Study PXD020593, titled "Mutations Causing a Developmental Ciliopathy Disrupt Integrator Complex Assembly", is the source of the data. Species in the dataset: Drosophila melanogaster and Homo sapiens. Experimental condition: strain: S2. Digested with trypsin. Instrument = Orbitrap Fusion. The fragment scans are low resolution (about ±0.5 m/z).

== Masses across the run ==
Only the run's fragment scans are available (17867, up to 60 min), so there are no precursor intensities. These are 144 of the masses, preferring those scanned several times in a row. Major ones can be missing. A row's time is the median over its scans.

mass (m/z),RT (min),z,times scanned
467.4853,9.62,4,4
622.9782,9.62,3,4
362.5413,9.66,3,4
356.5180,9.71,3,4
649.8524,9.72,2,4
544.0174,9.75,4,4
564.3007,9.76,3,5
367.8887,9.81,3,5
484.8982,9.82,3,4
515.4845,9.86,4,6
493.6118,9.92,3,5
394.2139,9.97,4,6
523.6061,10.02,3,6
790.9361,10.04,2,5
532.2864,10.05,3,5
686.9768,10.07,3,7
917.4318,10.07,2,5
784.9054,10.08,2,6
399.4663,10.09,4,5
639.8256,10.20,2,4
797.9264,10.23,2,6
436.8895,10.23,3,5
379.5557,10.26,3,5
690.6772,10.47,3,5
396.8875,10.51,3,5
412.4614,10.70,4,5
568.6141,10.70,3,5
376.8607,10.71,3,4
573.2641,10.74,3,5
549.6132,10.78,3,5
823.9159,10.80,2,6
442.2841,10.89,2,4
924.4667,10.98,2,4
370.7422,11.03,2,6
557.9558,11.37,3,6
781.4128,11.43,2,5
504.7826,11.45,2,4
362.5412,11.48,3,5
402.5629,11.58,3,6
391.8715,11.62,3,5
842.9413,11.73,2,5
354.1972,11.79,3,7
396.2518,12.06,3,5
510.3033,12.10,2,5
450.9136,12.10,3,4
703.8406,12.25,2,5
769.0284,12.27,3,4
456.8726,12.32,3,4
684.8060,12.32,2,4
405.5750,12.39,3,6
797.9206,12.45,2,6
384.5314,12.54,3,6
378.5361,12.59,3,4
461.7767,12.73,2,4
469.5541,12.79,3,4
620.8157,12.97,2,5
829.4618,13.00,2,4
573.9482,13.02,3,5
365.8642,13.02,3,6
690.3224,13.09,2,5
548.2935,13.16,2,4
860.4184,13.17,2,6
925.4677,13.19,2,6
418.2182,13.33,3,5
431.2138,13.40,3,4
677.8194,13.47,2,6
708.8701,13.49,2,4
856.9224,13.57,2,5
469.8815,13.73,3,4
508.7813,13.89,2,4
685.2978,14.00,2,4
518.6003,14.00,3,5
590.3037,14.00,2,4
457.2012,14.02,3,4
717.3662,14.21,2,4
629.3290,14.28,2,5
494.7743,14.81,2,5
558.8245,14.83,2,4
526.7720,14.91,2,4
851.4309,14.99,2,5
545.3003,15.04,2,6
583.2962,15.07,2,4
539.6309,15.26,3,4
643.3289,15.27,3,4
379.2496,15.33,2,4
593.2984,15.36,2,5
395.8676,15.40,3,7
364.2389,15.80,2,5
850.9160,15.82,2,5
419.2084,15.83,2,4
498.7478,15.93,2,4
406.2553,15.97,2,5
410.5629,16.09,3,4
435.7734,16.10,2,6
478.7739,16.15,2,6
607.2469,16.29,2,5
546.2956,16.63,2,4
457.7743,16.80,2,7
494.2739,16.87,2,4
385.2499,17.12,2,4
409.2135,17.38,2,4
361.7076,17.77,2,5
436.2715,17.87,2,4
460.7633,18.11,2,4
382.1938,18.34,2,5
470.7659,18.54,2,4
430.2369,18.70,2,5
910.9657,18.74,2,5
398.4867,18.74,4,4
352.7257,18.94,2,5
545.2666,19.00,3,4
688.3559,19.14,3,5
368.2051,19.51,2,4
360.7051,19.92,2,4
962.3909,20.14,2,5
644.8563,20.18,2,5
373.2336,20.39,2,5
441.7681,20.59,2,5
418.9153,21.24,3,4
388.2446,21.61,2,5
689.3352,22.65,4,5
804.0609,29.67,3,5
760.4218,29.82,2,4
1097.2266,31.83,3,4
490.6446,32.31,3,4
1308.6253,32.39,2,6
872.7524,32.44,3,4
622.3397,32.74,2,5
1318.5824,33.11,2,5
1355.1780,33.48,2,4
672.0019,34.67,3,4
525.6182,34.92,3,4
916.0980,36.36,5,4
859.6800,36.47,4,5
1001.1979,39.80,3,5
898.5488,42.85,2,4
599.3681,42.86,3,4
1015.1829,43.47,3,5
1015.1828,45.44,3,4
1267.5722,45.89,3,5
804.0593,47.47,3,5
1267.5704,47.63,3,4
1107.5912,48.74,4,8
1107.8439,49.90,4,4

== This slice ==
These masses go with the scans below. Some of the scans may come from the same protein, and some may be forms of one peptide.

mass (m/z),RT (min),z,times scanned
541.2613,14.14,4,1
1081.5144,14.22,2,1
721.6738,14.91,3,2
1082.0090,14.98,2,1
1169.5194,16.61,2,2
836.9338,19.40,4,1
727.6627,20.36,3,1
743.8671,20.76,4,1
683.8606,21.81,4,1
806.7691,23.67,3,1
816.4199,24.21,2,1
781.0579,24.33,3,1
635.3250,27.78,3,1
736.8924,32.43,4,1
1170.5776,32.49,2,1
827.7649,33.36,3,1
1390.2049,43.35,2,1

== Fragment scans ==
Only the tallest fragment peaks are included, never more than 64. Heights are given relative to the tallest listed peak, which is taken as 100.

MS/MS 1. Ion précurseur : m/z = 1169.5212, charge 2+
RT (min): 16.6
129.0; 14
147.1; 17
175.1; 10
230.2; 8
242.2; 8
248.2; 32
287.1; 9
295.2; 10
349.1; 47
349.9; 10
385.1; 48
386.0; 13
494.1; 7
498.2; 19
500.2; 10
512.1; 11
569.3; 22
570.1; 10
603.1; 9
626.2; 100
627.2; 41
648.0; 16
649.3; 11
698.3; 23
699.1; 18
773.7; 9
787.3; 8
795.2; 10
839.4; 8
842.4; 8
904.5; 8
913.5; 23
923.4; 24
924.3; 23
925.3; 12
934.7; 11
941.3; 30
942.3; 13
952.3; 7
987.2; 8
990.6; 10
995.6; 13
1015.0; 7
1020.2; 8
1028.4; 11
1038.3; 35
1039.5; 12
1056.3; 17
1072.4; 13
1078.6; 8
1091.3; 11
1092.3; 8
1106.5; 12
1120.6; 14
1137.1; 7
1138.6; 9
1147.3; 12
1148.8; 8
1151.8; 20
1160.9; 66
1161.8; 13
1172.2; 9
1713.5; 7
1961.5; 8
Peaks accounted for: {"y1 +K": 147.1, "y2 +T": 248.2, "y3 +T": 349.1, "y4 +Y": 512.1, "y5 +G": 569.3, "y6 +E": 698.3, "y8 +QD": 941.3, "y9 +D": 1056.3, "y19 2+": 1091.3, "b3 +RID": 385.1, "b4 +I": 498.2, "b5 +Q": 626.2, "b8 +PAE": 923.4, "b9 +D": 1038.3, "b17 2+": 995.6, "y2-H2O": 230.2, "y4-H2O": 494.1, "y7-H2O": 795.2, "b9-H2O": 1020.2, "a2": 242.2, "a17": 1961.5, "a1 or y1-H2O": 129.0, "b3 isotope": 386.0, "y5 isotope": 570.1, "b5 isotope": 627.2, "y8 isotope": 942.3, "b9 isotope": 1039.5}
Shortlist:
1. RIDIQPAEDEDDQDEGYTTK: firm, 99%
Source protein: Brahma-associated protein 111kD (Bap111, Q9BIW6)

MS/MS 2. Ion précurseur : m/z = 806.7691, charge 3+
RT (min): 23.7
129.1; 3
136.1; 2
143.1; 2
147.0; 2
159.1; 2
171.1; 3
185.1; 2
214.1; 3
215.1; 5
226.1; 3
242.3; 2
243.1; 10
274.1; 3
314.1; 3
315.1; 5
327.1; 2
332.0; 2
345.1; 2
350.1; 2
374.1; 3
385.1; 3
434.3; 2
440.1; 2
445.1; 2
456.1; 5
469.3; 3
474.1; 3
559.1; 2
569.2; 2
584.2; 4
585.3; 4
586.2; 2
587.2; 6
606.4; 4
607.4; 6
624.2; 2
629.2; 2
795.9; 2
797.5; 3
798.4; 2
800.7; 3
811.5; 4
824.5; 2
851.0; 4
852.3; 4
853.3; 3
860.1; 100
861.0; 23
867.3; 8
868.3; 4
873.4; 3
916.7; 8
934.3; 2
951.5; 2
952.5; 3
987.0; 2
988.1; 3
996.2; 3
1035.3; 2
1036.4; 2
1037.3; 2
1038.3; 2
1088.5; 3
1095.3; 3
Peaks accounted for: {"y1 +K": 147.0, "y3 +PA": 315.1, "y8": 867.3, "y15 2+": 811.5, "y16 2+ +P": 860.1, "y21 2+": 1088.5, "b2 +LE": 243.1, "b3 +M": 374.1, "b4 +A": 445.1, "b6 +AA": 587.2, "b8 +LP": 797.5, "b17 2+": 873.4, "y1-H2O": 129.1, "a2": 215.1, "y8 isotope": 868.3}
Shortlist:
1. LEMAAALPPQSTLVEPPKTEPAK: firm, 99%
Source protein: Brahma-associated protein 111kD (Bap111, Q9BIW6)

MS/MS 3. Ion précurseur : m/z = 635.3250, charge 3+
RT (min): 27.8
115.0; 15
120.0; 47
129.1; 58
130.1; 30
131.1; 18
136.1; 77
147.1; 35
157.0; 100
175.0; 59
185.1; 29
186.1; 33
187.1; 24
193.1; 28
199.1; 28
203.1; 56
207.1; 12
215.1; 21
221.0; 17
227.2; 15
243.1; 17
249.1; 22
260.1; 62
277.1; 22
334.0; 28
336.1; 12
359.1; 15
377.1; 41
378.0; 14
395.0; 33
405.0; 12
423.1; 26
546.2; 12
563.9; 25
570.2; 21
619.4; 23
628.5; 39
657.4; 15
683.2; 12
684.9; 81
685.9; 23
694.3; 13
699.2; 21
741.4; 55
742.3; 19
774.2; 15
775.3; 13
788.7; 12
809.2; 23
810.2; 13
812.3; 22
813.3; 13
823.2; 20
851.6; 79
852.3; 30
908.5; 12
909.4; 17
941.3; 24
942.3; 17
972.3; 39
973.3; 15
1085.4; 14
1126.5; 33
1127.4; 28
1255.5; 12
Peaks accounted for: {"y1 +K": 147.1, "y4 +FYL": 570.2, "y5 +E": 699.2, "y6 +L": 812.3, "y9 +GKE": 1126.5, "y9 2+": 563.9, "y10 2+ +E": 628.5, "y11 2+ +L": 684.9, "y14 2+ +GYI": 851.6, "y15 2+ +D": 909.4, "b2 +SD": 203.1, "b4 +GY": 423.1, "y1-H2O": 129.1, "y2-NH3": 243.1, "y10-H2O 2+": 619.4, "b2-H2O": 185.1, "b4-H2O": 405.0, "a2": 175.0, "b3 or y2": 260.1, "b13 2+ or y12 2+": 741.4, "y13 2+ or b14 2+": 823.2, "F immonium": 120.0, "Y immonium": 136.1, "y6 isotope": 813.3, "y9 isotope": 1127.4}
Shortlist:
1. SDGYILEGKELEFYLK: firm, 99%
Source protein: Small ribosomal subunit protein eS8 (RpS8, Q8MLY8)

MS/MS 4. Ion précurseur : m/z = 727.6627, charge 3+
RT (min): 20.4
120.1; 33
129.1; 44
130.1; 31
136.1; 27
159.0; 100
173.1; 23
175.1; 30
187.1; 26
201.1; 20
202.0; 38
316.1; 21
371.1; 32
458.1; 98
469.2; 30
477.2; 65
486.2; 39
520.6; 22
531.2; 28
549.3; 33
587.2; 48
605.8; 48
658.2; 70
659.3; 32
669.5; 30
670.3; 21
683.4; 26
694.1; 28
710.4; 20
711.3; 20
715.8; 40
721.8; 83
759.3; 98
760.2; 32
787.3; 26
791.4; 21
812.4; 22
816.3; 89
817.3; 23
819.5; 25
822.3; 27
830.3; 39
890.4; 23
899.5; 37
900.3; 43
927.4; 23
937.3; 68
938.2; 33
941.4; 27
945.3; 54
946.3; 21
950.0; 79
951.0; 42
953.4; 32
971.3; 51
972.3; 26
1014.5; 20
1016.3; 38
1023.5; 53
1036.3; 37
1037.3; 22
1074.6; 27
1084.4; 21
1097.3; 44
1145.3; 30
Peaks accounted for: {"y1 +R": 175.1, "y3 +PW": 458.1, "y4 +E": 587.2, "y5 +A": 658.2, "y6 +T": 759.3, "y7 +A": 830.3, "y8 +D": 945.3, "y9 +A": 1016.3, "y10 +E": 1145.3, "b5": 531.2, "b6 +Y": 694.1, "b7 +Q": 822.3, "b8 +D": 937.3, "b8 2+": 469.2, "b9 +V": 1036.3, "y7-H2O": 812.4, "parent-H2O 3+": 721.8, "Y immonium": 136.1, "W immonium": 159.0, "y5 isotope": 659.3, "y6 isotope": 760.2, "b8 isotope": 938.2, "y8 isotope": 946.3, "b9 isotope": 1037.3}
Shortlist:
1. KEASDYQDVEADATAEPWR: firm, 99%
Source protein: F-actin-capping protein subunit alpha (cpa, Q9W2N0)

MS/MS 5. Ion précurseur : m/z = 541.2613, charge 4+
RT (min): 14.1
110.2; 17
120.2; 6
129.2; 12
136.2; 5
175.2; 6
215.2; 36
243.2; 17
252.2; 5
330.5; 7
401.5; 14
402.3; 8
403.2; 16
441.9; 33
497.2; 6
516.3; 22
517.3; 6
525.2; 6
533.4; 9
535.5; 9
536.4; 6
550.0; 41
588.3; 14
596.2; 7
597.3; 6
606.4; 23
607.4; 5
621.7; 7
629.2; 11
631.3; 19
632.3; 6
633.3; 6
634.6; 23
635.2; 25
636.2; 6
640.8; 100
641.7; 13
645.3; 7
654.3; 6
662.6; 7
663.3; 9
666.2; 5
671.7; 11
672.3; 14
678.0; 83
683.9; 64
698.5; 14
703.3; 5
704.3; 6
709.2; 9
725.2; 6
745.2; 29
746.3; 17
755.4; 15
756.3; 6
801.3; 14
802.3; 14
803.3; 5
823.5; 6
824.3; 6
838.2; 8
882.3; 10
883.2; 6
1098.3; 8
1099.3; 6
Peaks accounted for: {"y1 +R": 175.2, "y4 +GNG": 403.2, "y6 +DL": 631.3, "y7 +N": 745.2, "y8 +H": 882.3, "y8 2+": 441.9, "y13 2+": 698.5, "y14 2+ +N": 755.4, "y16 3+ +DH": 588.3, "y19 3+ +EGT": 683.9, "b2 +IE": 243.2, "b4 +GT": 401.5, "b8": 838.2, "b13 2+": 709.2, "a2": 215.2, "y5 or b5": 516.3, "y10 2+ or y15 3+": 550.0, "y11 2+ or b17 3+": 606.4, "b12 2+ or y18 3+": 640.8, "y12 2+ or b19 3+": 663.3, "H immonium": 110.2, "y6 isotope": 632.3, "y7 isotope": 746.3, "y8 isotope": 883.2}
Shortlist:
1. IEGTDHNAIISEHNDLGNGR: firm, 99%
Source protein: F-actin-capping protein subunit alpha (cpa, Q9W2N0)

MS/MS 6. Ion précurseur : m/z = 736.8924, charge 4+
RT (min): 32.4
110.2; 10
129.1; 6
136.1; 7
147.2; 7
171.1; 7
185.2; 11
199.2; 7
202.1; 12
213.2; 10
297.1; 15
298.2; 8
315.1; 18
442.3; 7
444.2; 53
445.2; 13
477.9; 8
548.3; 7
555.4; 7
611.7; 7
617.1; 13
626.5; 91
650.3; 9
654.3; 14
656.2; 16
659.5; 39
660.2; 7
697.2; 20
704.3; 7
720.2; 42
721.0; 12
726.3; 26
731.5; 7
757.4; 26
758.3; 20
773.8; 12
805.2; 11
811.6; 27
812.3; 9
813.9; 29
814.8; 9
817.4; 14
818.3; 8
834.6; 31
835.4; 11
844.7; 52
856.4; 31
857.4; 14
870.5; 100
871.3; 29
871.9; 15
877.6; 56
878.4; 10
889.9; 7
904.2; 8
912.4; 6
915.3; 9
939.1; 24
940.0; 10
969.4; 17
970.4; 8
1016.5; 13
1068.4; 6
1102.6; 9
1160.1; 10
Peaks accounted for: {"y4": 442.3, "y5 +L": 555.4, "y6 +V": 654.3, "y7 +Y": 817.4, "y8 2+ +H": 477.9, "y11 2+ +YEA": 659.5, "y16 2+": 1016.5, "y18 2+ +AT": 1102.6, "y19 2+ +D": 1160.1, "y19 3+": 773.8, "y20 3+ +I": 811.6, "y21 3+ +V": 844.7, "y22 3+ +V": 877.6, "y23 3+ +I": 915.3, "b2 +NS": 202.1, "b3 +I": 315.1, "b6 +VVI": 626.5, "b8 +DA": 812.3, "b21 3+": 835.4, "b3-H2O": 297.1, "H immonium": 110.2, "Y immonium": 136.1, "y7 isotope": 818.3}
Shortlist:
1. NSIVVIDATPFRQWYEAHYVLPLGR: firm, 99%
Source protein: Small ribosomal subunit protein eS8 (RpS8, Q8MLY8)

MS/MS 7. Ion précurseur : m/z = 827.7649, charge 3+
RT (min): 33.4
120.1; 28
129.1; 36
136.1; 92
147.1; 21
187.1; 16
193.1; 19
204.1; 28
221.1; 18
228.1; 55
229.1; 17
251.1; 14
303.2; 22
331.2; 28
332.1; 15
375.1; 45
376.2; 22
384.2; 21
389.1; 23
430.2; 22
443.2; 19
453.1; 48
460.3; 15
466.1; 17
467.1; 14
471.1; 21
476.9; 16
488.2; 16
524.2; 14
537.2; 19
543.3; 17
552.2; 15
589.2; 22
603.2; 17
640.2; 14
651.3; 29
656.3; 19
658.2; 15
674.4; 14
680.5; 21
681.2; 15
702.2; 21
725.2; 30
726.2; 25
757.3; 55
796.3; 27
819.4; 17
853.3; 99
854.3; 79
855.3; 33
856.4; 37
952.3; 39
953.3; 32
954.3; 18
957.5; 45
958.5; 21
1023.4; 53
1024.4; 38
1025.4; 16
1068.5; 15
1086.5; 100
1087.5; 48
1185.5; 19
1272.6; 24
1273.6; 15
Peaks accounted for: {"y1 +K": 147.1, "y2 +G": 204.1, "y3 +V": 303.2, "y4 +Y": 466.1, "y5 +A": 537.2, "y7 +GM": 725.2, "y8 +A": 796.3, "y9 +G": 853.3, "y10 +V": 952.3, "y10 2+": 476.9, "y11 +A": 1023.4, "b2 +LN": 228.1, "b3 +F": 375.1, "b4 +I": 488.2, "b5 +D": 603.2, "b6 +V": 702.2, "b14 2+": 680.5, "y1-H2O": 129.1, "y6-NH3": 651.3, "b4-NH3": 471.1, "F immonium": 120.1, "Y immonium": 136.1, "y11 isotope": 1024.4}
Shortlist:
1. LNFIDVGTGSLGQGVAVGAGMAYVGK: firm, 99%
Source protein: transketolase (Tkt, Q9VHN7)

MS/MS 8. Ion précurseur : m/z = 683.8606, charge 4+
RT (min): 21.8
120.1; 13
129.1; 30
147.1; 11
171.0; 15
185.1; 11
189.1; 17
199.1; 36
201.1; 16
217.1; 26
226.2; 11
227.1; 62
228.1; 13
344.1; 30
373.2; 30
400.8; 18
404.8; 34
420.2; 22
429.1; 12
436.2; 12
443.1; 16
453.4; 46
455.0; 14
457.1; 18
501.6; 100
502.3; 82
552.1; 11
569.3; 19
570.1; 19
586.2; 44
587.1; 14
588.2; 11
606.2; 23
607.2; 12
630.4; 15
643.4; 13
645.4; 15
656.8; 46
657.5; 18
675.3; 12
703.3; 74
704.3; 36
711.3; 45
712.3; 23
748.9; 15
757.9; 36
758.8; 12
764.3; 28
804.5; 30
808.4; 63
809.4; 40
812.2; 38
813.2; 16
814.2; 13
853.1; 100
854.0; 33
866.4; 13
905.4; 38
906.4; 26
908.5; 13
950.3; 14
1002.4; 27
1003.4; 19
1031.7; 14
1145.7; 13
Peaks accounted for: {"y1 +K": 147.1, "y3 +PE": 373.2, "y6 +PIK": 711.3, "y7 +P": 808.4, "y7 2+": 404.8, "y8 +P": 905.4, "y8 2+": 453.4, "y12 2+": 643.4, "y15 2+ +PPK": 804.5, "y16 2+ +P": 853.1, "y16 3+": 569.3, "y19 2+ +DIE": 1031.7, "y21 2+ +PM": 1145.7, "b2 +TD": 217.1, "b4 +PE": 443.1, "b16 2+": 866.4, "y1-H2O": 129.1, "a2": 189.1, "y9 or b19-H2O 2+": 1002.4, "y6 isotope": 712.3, "y7 isotope": 809.4, "y8 isotope": 906.4}
Shortlist:
1. TDPEPMDIEPPPKPSVPPPPIKPEK: firm, 99%
Source protein: Brahma-associated protein 111kD (Bap111, Q9BIW6)

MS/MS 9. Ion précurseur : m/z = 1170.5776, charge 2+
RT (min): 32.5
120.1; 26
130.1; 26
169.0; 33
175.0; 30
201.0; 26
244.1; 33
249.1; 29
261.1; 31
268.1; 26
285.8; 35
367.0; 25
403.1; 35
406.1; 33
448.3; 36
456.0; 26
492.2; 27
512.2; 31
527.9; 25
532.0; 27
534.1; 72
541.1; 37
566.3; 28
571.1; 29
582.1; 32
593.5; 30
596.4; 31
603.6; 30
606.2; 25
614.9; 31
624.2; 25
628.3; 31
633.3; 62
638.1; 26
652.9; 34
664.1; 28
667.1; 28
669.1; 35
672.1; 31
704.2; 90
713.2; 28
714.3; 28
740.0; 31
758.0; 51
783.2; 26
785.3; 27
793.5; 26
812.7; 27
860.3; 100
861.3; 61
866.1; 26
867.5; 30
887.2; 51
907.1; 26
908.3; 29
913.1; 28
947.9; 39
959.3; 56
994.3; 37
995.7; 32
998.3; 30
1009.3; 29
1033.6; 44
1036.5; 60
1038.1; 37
Peaks accounted for: {"y1 +R": 175.0, "y5": 534.1, "y6 +V": 633.3, "y7 +A": 704.2, "y9 +GV": 860.3, "y10 +V": 959.3, "y15 2+": 758.0, "b5": 713.2, "y8-H2O": 785.3, "b8-NH3": 1009.3, "a2": 249.1, "a8": 998.3, "y3 or b3": 406.1, "F immonium": 120.1, "y9 isotope": 861.3}
Shortlist:
1. YIEC[+57.0215]FIAEQNLVGVAVGAAC[+57.0215]R: firm, 99%
Source protein: transketolase (Tkt, Q9VHN7)

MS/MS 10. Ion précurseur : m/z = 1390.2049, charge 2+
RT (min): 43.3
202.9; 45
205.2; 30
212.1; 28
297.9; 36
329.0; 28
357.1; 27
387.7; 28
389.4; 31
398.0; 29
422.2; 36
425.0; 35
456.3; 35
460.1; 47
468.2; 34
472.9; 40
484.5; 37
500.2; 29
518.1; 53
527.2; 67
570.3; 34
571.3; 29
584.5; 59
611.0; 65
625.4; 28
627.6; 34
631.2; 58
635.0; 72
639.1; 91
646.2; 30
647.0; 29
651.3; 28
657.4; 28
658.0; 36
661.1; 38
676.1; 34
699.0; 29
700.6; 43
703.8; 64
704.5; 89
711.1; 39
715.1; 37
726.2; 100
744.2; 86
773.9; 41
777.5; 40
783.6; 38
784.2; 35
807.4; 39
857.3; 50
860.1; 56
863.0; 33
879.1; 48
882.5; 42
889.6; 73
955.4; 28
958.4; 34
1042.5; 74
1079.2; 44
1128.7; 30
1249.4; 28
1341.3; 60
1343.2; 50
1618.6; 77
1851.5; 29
Peaks accounted for: {"y9": 958.4, "b5": 518.1, "b6 +L": 631.2, "b7 +L": 744.2, "b8 +I": 857.3, "b11 +GAG": 1042.5, "b7-H2O": 726.2, "b5-H2O or y4-NH3": 500.2}
Shortlist:
1. SSDEVLLIGAGITLYEC[+57.0215]LAAADQLEK: good, 90%
Source protein: transketolase (Tkt, Q9VHN7)

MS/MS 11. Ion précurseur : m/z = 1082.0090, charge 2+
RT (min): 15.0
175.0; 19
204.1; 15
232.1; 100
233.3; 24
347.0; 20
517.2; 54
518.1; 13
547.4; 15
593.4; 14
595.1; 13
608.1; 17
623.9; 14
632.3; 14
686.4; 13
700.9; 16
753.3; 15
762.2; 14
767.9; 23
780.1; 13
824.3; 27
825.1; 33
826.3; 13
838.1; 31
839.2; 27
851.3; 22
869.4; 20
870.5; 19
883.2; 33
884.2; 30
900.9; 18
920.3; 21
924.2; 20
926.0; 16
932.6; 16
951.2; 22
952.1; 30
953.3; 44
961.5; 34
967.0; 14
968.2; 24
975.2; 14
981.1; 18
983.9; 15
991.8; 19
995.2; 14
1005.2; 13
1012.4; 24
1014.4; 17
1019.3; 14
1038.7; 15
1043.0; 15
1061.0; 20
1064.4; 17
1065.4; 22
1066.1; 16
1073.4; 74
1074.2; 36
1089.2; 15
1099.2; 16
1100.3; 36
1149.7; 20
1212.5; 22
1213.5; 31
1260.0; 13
Peaks accounted for: {"y1 +R": 175.0, "y2 +G": 232.1, "y3 +N[+0.9840]": 347.0, "y5 +LG": 517.2, "y6 +D": 632.3, "y8 +HN": 883.2, "y9 +E": 1012.4, "y10 +S": 1099.2, "y11 +I": 1212.5, "y17 2+": 932.6, "b8": 838.1, "b9 +I": 951.2, "b10 +I": 1064.4, "parent-H2O 2+": 1073.4, "y5 isotope": 518.1}
Shortlist:
1. IEGTDHNAIISEHNDLGN[+0.9840]GR: firm, 98%
Source protein: F-actin-capping protein subunit alpha (cpa, Q9W2N0)

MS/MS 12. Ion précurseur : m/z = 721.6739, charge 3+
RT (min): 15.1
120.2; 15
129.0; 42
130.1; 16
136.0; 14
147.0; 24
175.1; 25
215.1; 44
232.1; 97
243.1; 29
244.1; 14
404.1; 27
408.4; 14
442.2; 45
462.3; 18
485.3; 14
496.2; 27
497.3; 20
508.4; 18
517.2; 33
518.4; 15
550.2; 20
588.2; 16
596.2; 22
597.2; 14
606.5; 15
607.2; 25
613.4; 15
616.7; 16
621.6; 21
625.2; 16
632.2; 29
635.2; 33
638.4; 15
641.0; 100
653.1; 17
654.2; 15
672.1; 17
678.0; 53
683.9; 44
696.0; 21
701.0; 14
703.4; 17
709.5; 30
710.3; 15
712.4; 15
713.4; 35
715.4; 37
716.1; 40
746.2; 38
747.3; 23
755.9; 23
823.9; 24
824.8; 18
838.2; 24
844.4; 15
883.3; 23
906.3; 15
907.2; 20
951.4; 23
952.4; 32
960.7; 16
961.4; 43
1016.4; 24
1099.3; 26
The same neutral mass as scan 11, at another charge and at about the same time. Shared peaks include that scan's b8, b9, y1, y2, y5, y6, y8 and y10.
Peaks accounted for: {"y1 +R": 175.1, "y2 +G": 232.1, "y4 +GN[+0.9840]": 404.1, "y5 +L": 517.2, "y6 +D": 632.2, "y7 +N": 746.2, "y8 +H": 883.3, "y8 2+": 442.2, "y10 +SE": 1099.3, "y14 2+": 755.9, "y18 2+": 961.4, "y19 3+ +E": 683.9, "b2 +IE": 243.1, "b6": 653.1, "b8 +NA": 838.2, "b9 +I": 951.4, "b13 2+": 709.5, "b15 2+ +ND": 823.9, "b6-H2O": 635.2, "a2": 215.1, "a6": 625.2, "y10 2+ or y15 3+": 550.2, "b17 3+ or y11 2+": 606.5, "b12 2+ or y18 3+": 641.0, "y5 isotope": 518.4, "y7 isotope": 747.3}
Shortlist:
1. IEGTDHNAIISEHNDLGN[+0.9840]GR: firm, 98%
Source protein: F-actin-capping protein subunit alpha (cpa, Q9W2N0)

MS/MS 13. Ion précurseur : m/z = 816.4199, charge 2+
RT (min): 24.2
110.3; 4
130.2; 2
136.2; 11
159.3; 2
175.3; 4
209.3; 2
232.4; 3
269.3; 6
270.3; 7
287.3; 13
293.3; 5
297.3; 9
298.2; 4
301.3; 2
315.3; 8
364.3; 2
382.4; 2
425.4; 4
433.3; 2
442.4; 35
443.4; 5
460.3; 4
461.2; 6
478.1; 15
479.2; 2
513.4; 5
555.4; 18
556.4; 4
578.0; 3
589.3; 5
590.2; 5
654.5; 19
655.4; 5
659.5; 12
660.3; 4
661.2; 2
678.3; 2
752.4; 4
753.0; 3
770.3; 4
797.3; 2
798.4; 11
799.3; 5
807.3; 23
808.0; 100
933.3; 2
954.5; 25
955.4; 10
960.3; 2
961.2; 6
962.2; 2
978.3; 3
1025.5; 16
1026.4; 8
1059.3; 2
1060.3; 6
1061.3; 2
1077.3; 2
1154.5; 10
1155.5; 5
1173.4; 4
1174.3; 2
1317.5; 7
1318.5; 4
Relative to scan 6, this peptide measures about 1312.72 Da lighter. Shared peaks include that scan's y4, y5, y6 and y11 2+.
Peaks accounted for: {"y4": 442.4, "y5 +L": 555.4, "y6 +V": 654.5, "y8 +HY": 954.5, "y9 +A": 1025.5, "y9 2+": 513.4, "y10 +E": 1154.5, "y10 2+": 578.0, "y11 +Y": 1317.5, "y11 2+": 659.5, "y12 2+ +W": 752.4, "b3 +QWY": 478.1, "b5 +EA": 678.3, "b7 +HY": 978.3, "b8 +V": 1077.3, "b3-H2O": 460.3, "b3-NH3": 461.2, "b4-H2O": 589.3, "b6-H2O": 797.3, "b6-NH3": 798.4, "b7-H2O": 960.3, "b7-NH3": 961.2, "b8-H2O": 1059.3, "b8-NH3": 1060.3, "b9-NH3": 1173.4, "parent-H2O 2+": 807.3, "Y immonium": 136.2, "y4 isotope": 443.4, "b3 isotope": 479.2, "y5 isotope": 556.4, "y6 isotope": 655.4, "b6-NH3 isotope": 799.3, "y8 isotope": 955.4, "b7-NH3 isotope": 962.2, "y9 isotope": 1026.4, "b8-NH3 isotope": 1061.3, "y10 isotope": 1155.5, "b9-NH3 isotope": 1174.3, "y11 isotope": 1318.5}
Shortlist:
1. QWYEAHYVLPLGR: firm, 99%
Source protein: Small ribosomal subunit protein eS8 (RpS8, Q8MLY8)

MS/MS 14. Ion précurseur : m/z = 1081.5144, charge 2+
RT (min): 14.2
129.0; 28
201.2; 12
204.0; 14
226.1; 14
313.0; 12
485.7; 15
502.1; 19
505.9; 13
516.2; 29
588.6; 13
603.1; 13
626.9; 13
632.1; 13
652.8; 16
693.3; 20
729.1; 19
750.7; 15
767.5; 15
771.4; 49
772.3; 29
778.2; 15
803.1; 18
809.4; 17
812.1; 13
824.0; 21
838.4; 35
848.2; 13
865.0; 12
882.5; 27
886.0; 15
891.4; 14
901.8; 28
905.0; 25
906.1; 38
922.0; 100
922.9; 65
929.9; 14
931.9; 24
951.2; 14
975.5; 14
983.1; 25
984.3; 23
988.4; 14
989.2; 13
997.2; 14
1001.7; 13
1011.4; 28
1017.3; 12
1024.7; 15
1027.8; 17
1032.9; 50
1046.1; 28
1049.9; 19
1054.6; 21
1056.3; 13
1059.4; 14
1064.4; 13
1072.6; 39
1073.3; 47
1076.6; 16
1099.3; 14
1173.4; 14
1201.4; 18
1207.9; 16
Compared with scan 11, this peptide measures about 0.99 Da lighter. The peaks in common include scan 11's b8, b9 and b10.
Peaks accounted for: {"y8": 882.5, "y9 +E": 1011.4, "y17 2+": 931.9, "b7": 767.5, "b8 +A": 838.4, "b9 +I": 951.2, "b10 +I": 1064.4, "b5 or y5": 516.2, "y15 2+ or b15 2+": 824.0, "parent-H2O 2+": 1072.6}
Shortlist:
1. IEGTDHNAIISEHNDLGNGR: firm, 99%
Source protein: F-actin-capping protein subunit alpha (cpa, Q9W2N0)

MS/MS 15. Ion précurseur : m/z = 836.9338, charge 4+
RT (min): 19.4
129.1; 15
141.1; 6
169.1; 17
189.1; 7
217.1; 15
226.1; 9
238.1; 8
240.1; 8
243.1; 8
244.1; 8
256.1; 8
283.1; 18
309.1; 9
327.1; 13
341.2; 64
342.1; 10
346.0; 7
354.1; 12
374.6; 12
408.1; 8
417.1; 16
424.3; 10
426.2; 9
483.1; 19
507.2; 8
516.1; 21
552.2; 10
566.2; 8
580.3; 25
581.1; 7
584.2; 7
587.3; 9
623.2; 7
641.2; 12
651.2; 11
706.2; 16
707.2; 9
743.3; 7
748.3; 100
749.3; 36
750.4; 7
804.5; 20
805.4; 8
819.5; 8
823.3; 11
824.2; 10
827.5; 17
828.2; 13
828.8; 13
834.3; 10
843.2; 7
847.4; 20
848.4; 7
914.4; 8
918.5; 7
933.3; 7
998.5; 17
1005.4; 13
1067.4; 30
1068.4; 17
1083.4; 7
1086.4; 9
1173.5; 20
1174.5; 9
Peaks accounted for: {"y2 +PK": 244.1, "y3 +P": 341.2, "y5 +AA": 483.1, "y6 +P": 580.3, "y7 +A": 651.2, "y8 +P": 748.3, "y8 2+": 374.6, "y9 +V": 847.4, "y9 2+": 424.3, "y10 +A": 918.5, "y11 +S": 1005.4, "y13 +PA": 1173.5, "y13 2+": 587.3, "y18 2+": 828.8, "y20 2+ +AT": 914.4, "y22 2+ +PA": 998.5, "b2 +SE": 217.1, "b3 +E": 346.0, "b4 +A": 417.1, "b5 +V": 516.1, "b10": 1067.4, "b22 2+": 1086.4, "y1-H2O": 129.1, "y2-H2O": 226.1, "y18-H2O 2+": 819.5, "a2": 189.1, "y6 isotope": 581.1, "y8 isotope": 749.3, "y9 isotope": 848.4, "b10 isotope": 1068.4, "y13 isotope": 1174.5}
Shortlist:
1. SEEAVKPPTQPGQPAATPAGQEPASAVPAPAAPPK: firm, 99%
Source protein: Brahma-associated protein 111kD (Bap111, Q9BIW6)

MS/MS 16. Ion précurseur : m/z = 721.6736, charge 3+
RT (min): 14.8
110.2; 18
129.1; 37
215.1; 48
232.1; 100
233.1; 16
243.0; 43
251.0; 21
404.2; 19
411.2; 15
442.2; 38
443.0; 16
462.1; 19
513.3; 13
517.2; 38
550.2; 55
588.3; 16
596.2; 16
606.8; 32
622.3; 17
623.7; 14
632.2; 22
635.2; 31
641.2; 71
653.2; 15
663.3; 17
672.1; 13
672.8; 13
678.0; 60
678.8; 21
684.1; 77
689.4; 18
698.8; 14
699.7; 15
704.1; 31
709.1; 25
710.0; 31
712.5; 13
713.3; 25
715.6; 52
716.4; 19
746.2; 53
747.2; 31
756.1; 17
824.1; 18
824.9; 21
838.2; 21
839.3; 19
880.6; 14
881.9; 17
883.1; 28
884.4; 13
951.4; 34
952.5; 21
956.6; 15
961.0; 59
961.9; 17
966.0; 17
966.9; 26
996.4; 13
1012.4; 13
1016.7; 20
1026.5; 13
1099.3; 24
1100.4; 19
Same precursor as scan 12 and at about the same time. Recurring here: scan 12's y4, y5, y6, y7, y8 2+, y10, y18 2+ and y19 3+.
Peaks accounted for: {"y2 +GR": 232.1, "y4 +GN[+0.9840]": 404.2, "y5 +L": 517.2, "y6 +D": 632.2, "y7 +N": 746.2, "y8 2+ +H": 442.2, "y9 +E": 1012.4, "y10 +S": 1099.3, "y11 2+ +I": 606.8, "y12 2+ +I": 663.3, "y13 2+ +A": 698.8, "y16 2+ +DHN": 881.9, "y16 3+": 588.3, "y18 2+ +GT": 961.0, "y19 3+ +E": 684.1, "b2 +IE": 243.0, "b6": 653.2, "b8 +NA": 838.2, "b9 +I": 951.4, "b13 2+": 709.1, "b16 2+ +NDL": 880.6, "b18 2+ +GN[+0.9840]": 966.9, "a2": 215.1, "y10 2+ or y15 3+": 550.2, "b12 2+ or y18 3+": 641.2, "b15 2+ or y15 2+": 824.1, "parent-H2O 3+": 715.6, "y7 isotope": 747.2, "b9 isotope": 952.5, "y10 isotope": 1100.4}
Shortlist:
1. IEGTDHNAIISEHNDLGN[+0.9840]GR: firm, 98%
Source protein: F-actin-capping protein subunit alpha (cpa, Q9W2N0)

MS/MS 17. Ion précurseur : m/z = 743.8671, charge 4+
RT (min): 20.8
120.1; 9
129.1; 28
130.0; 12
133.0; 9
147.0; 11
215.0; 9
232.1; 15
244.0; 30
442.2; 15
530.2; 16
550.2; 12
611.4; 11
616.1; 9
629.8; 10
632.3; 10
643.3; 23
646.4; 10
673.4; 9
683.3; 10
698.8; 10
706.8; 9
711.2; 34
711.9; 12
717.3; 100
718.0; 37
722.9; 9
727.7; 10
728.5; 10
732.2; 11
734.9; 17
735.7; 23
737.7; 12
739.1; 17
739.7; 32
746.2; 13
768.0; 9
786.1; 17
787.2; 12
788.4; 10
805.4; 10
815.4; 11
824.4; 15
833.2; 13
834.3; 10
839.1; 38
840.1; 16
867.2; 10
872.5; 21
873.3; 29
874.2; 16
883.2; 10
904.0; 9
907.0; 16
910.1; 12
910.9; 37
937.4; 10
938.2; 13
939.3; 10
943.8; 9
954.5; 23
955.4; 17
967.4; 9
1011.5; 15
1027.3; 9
Compared with scan 11, the neutral mass is about 809.44 Da heavier. The peaks in common include scan 11's y2, y6 and y8.
Peaks accounted for: {"y2 +GR": 232.1, "y6": 632.3, "y7 +N": 746.2, "y8 +H": 883.2, "y13 2+": 698.8, "y23 3+": 839.1, "y25 3+ +LT": 910.9, "b2 +DQ": 244.0, "b13 2+": 732.2, "b15-H2O 2+ or y15-H2O 2+": 815.4, "y15 2+ or b15 2+": 824.4, "parent-H2O 4+": 739.7}
Shortlist:
1. DQLTPVRIEGTDHNAIISEHNDLGN[+0.9840]GR: good, 85%
2. something unlisted: speculative, 15%
Source protein: F-actin-capping protein subunit alpha (cpa, Q9W2N0)

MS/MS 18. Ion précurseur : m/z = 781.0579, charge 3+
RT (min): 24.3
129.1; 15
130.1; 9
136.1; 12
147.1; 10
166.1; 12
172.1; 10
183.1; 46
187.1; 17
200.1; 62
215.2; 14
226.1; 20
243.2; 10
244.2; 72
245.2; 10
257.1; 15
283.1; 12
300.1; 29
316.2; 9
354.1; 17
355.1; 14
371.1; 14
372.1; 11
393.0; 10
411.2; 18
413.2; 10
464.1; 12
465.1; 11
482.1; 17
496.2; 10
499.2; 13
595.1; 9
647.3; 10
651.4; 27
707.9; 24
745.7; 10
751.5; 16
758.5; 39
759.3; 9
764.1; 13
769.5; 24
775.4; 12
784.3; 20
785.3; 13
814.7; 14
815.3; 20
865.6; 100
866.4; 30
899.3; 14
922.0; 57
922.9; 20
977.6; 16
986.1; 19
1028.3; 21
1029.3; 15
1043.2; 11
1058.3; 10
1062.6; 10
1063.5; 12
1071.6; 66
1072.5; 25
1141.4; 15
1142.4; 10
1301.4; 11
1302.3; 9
Peaks accounted for: {"y1 +K": 147.1, "y2 +P": 244.2, "y5 +QFQ": 647.3, "y6 +H": 784.3, "y7 +D": 899.3, "y8 +E": 1028.3, "y9 +I": 1141.4, "y10 +C[+57.0215]": 1301.4, "y10 2+": 651.4, "y11 2+ +I": 707.9, "y12 2+ +T": 758.5, "y13 2+ +L": 815.3, "y14 2+ +T": 865.6, "y15 2+ +I": 922.0, "y16 2+ +Q": 986.1, "y17 2+ +N": 1043.2, "y18 2+ +G": 1071.6, "b2 +AQ": 200.1, "b3 +G": 257.1, "b4 +N": 371.1, "b5 +Q": 499.2, "y2-H2O": 226.1, "b2-NH3": 183.1, "b5-NH3": 482.1, "b6-NH3": 595.1, "a2": 172.1, "y1-H2O or b3 2+": 129.1, "y3-H2O or b4-NH3": 354.1, "y8 isotope": 1029.3, "y9 isotope": 1142.4, "y10 isotope": 1302.3}
Shortlist:
1. AQGNQITLTIC[+57.0215]IEDHQFQPK: firm, 99%
Source protein: F-actin-capping protein subunit alpha (cpa, Q9W2N0)

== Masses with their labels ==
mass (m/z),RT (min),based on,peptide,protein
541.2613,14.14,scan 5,IEGTDHNAIISEHNDLGNGR,cpa
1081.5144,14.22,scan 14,IEGTDHNAIISEHNDLGNGR,cpa
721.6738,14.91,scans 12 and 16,IEGTDHNAIISEHNDLGN[+0.9840]GR,cpa
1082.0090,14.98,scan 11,IEGTDHNAIISEHNDLGN[+0.9840]GR,cpa
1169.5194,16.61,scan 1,RIDIQPAEDEDDQDEGYTTK,Bap111
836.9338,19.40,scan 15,SEEAVKPPTQPGQPAATPAGQEPASAVPAPAAPPK,Bap111
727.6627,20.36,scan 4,KEASDYQDVEADATAEPWR,cpa
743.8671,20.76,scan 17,DQLTPVRIEGTDHNAIISEHNDLGN[+0.9840]GR,cpa
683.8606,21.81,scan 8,TDPEPMDIEPPPKPSVPPPPIKPEK,Bap111
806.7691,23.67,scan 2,LEMAAALPPQSTLVEPPKTEPAK,Bap111
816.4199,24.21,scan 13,QWYEAHYVLPLGR,RpS8
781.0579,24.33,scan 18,AQGNQITLTIC[+57.0215]IEDHQFQPK,cpa
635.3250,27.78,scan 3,SDGYILEGKELEFYLK,RpS8
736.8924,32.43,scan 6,NSIVVIDATPFRQWYEAHYVLPLGR,RpS8
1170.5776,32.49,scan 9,YIEC[+57.0215]FIAEQNLVGVAVGAAC[+57.0215]R,Tkt
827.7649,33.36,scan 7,LNFIDVGTGSLGQGVAVGAGMAYVGK,Tkt
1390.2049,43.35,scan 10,SSDEVLLIGAGITLYEC[+57.0215]LAAADQLEK,Tkt

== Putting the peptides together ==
- Scans 1, 2, 8 and 15: 4 peptides of Brahma-associated protein 111kD (Bap111, Q9BIW6). These scans cover residues 195-214, 354-388 and 422-469 of its 749 residues.
- Scans 3, 6 and 13: 3 peptides of Small ribosomal subunit protein eS8 (RpS8, Q8MLY8). These scans cover residues 99-123 and 187-202 of its 208 residues.
- Scans 4, 5, 11, 12, 14, 16, 17 and 18: 4 peptides of F-actin-capping protein subunit alpha (cpa, Q9W2N0). These scans cover residues 58-84, 101-119 and 145-164 of its 286 residues.
- Scans 7, 9 and 10: 3 peptides of transketolase (Tkt, Q9VHN7). These scans cover residues 114-139, 363-383 and 503-528 of its 626 residues.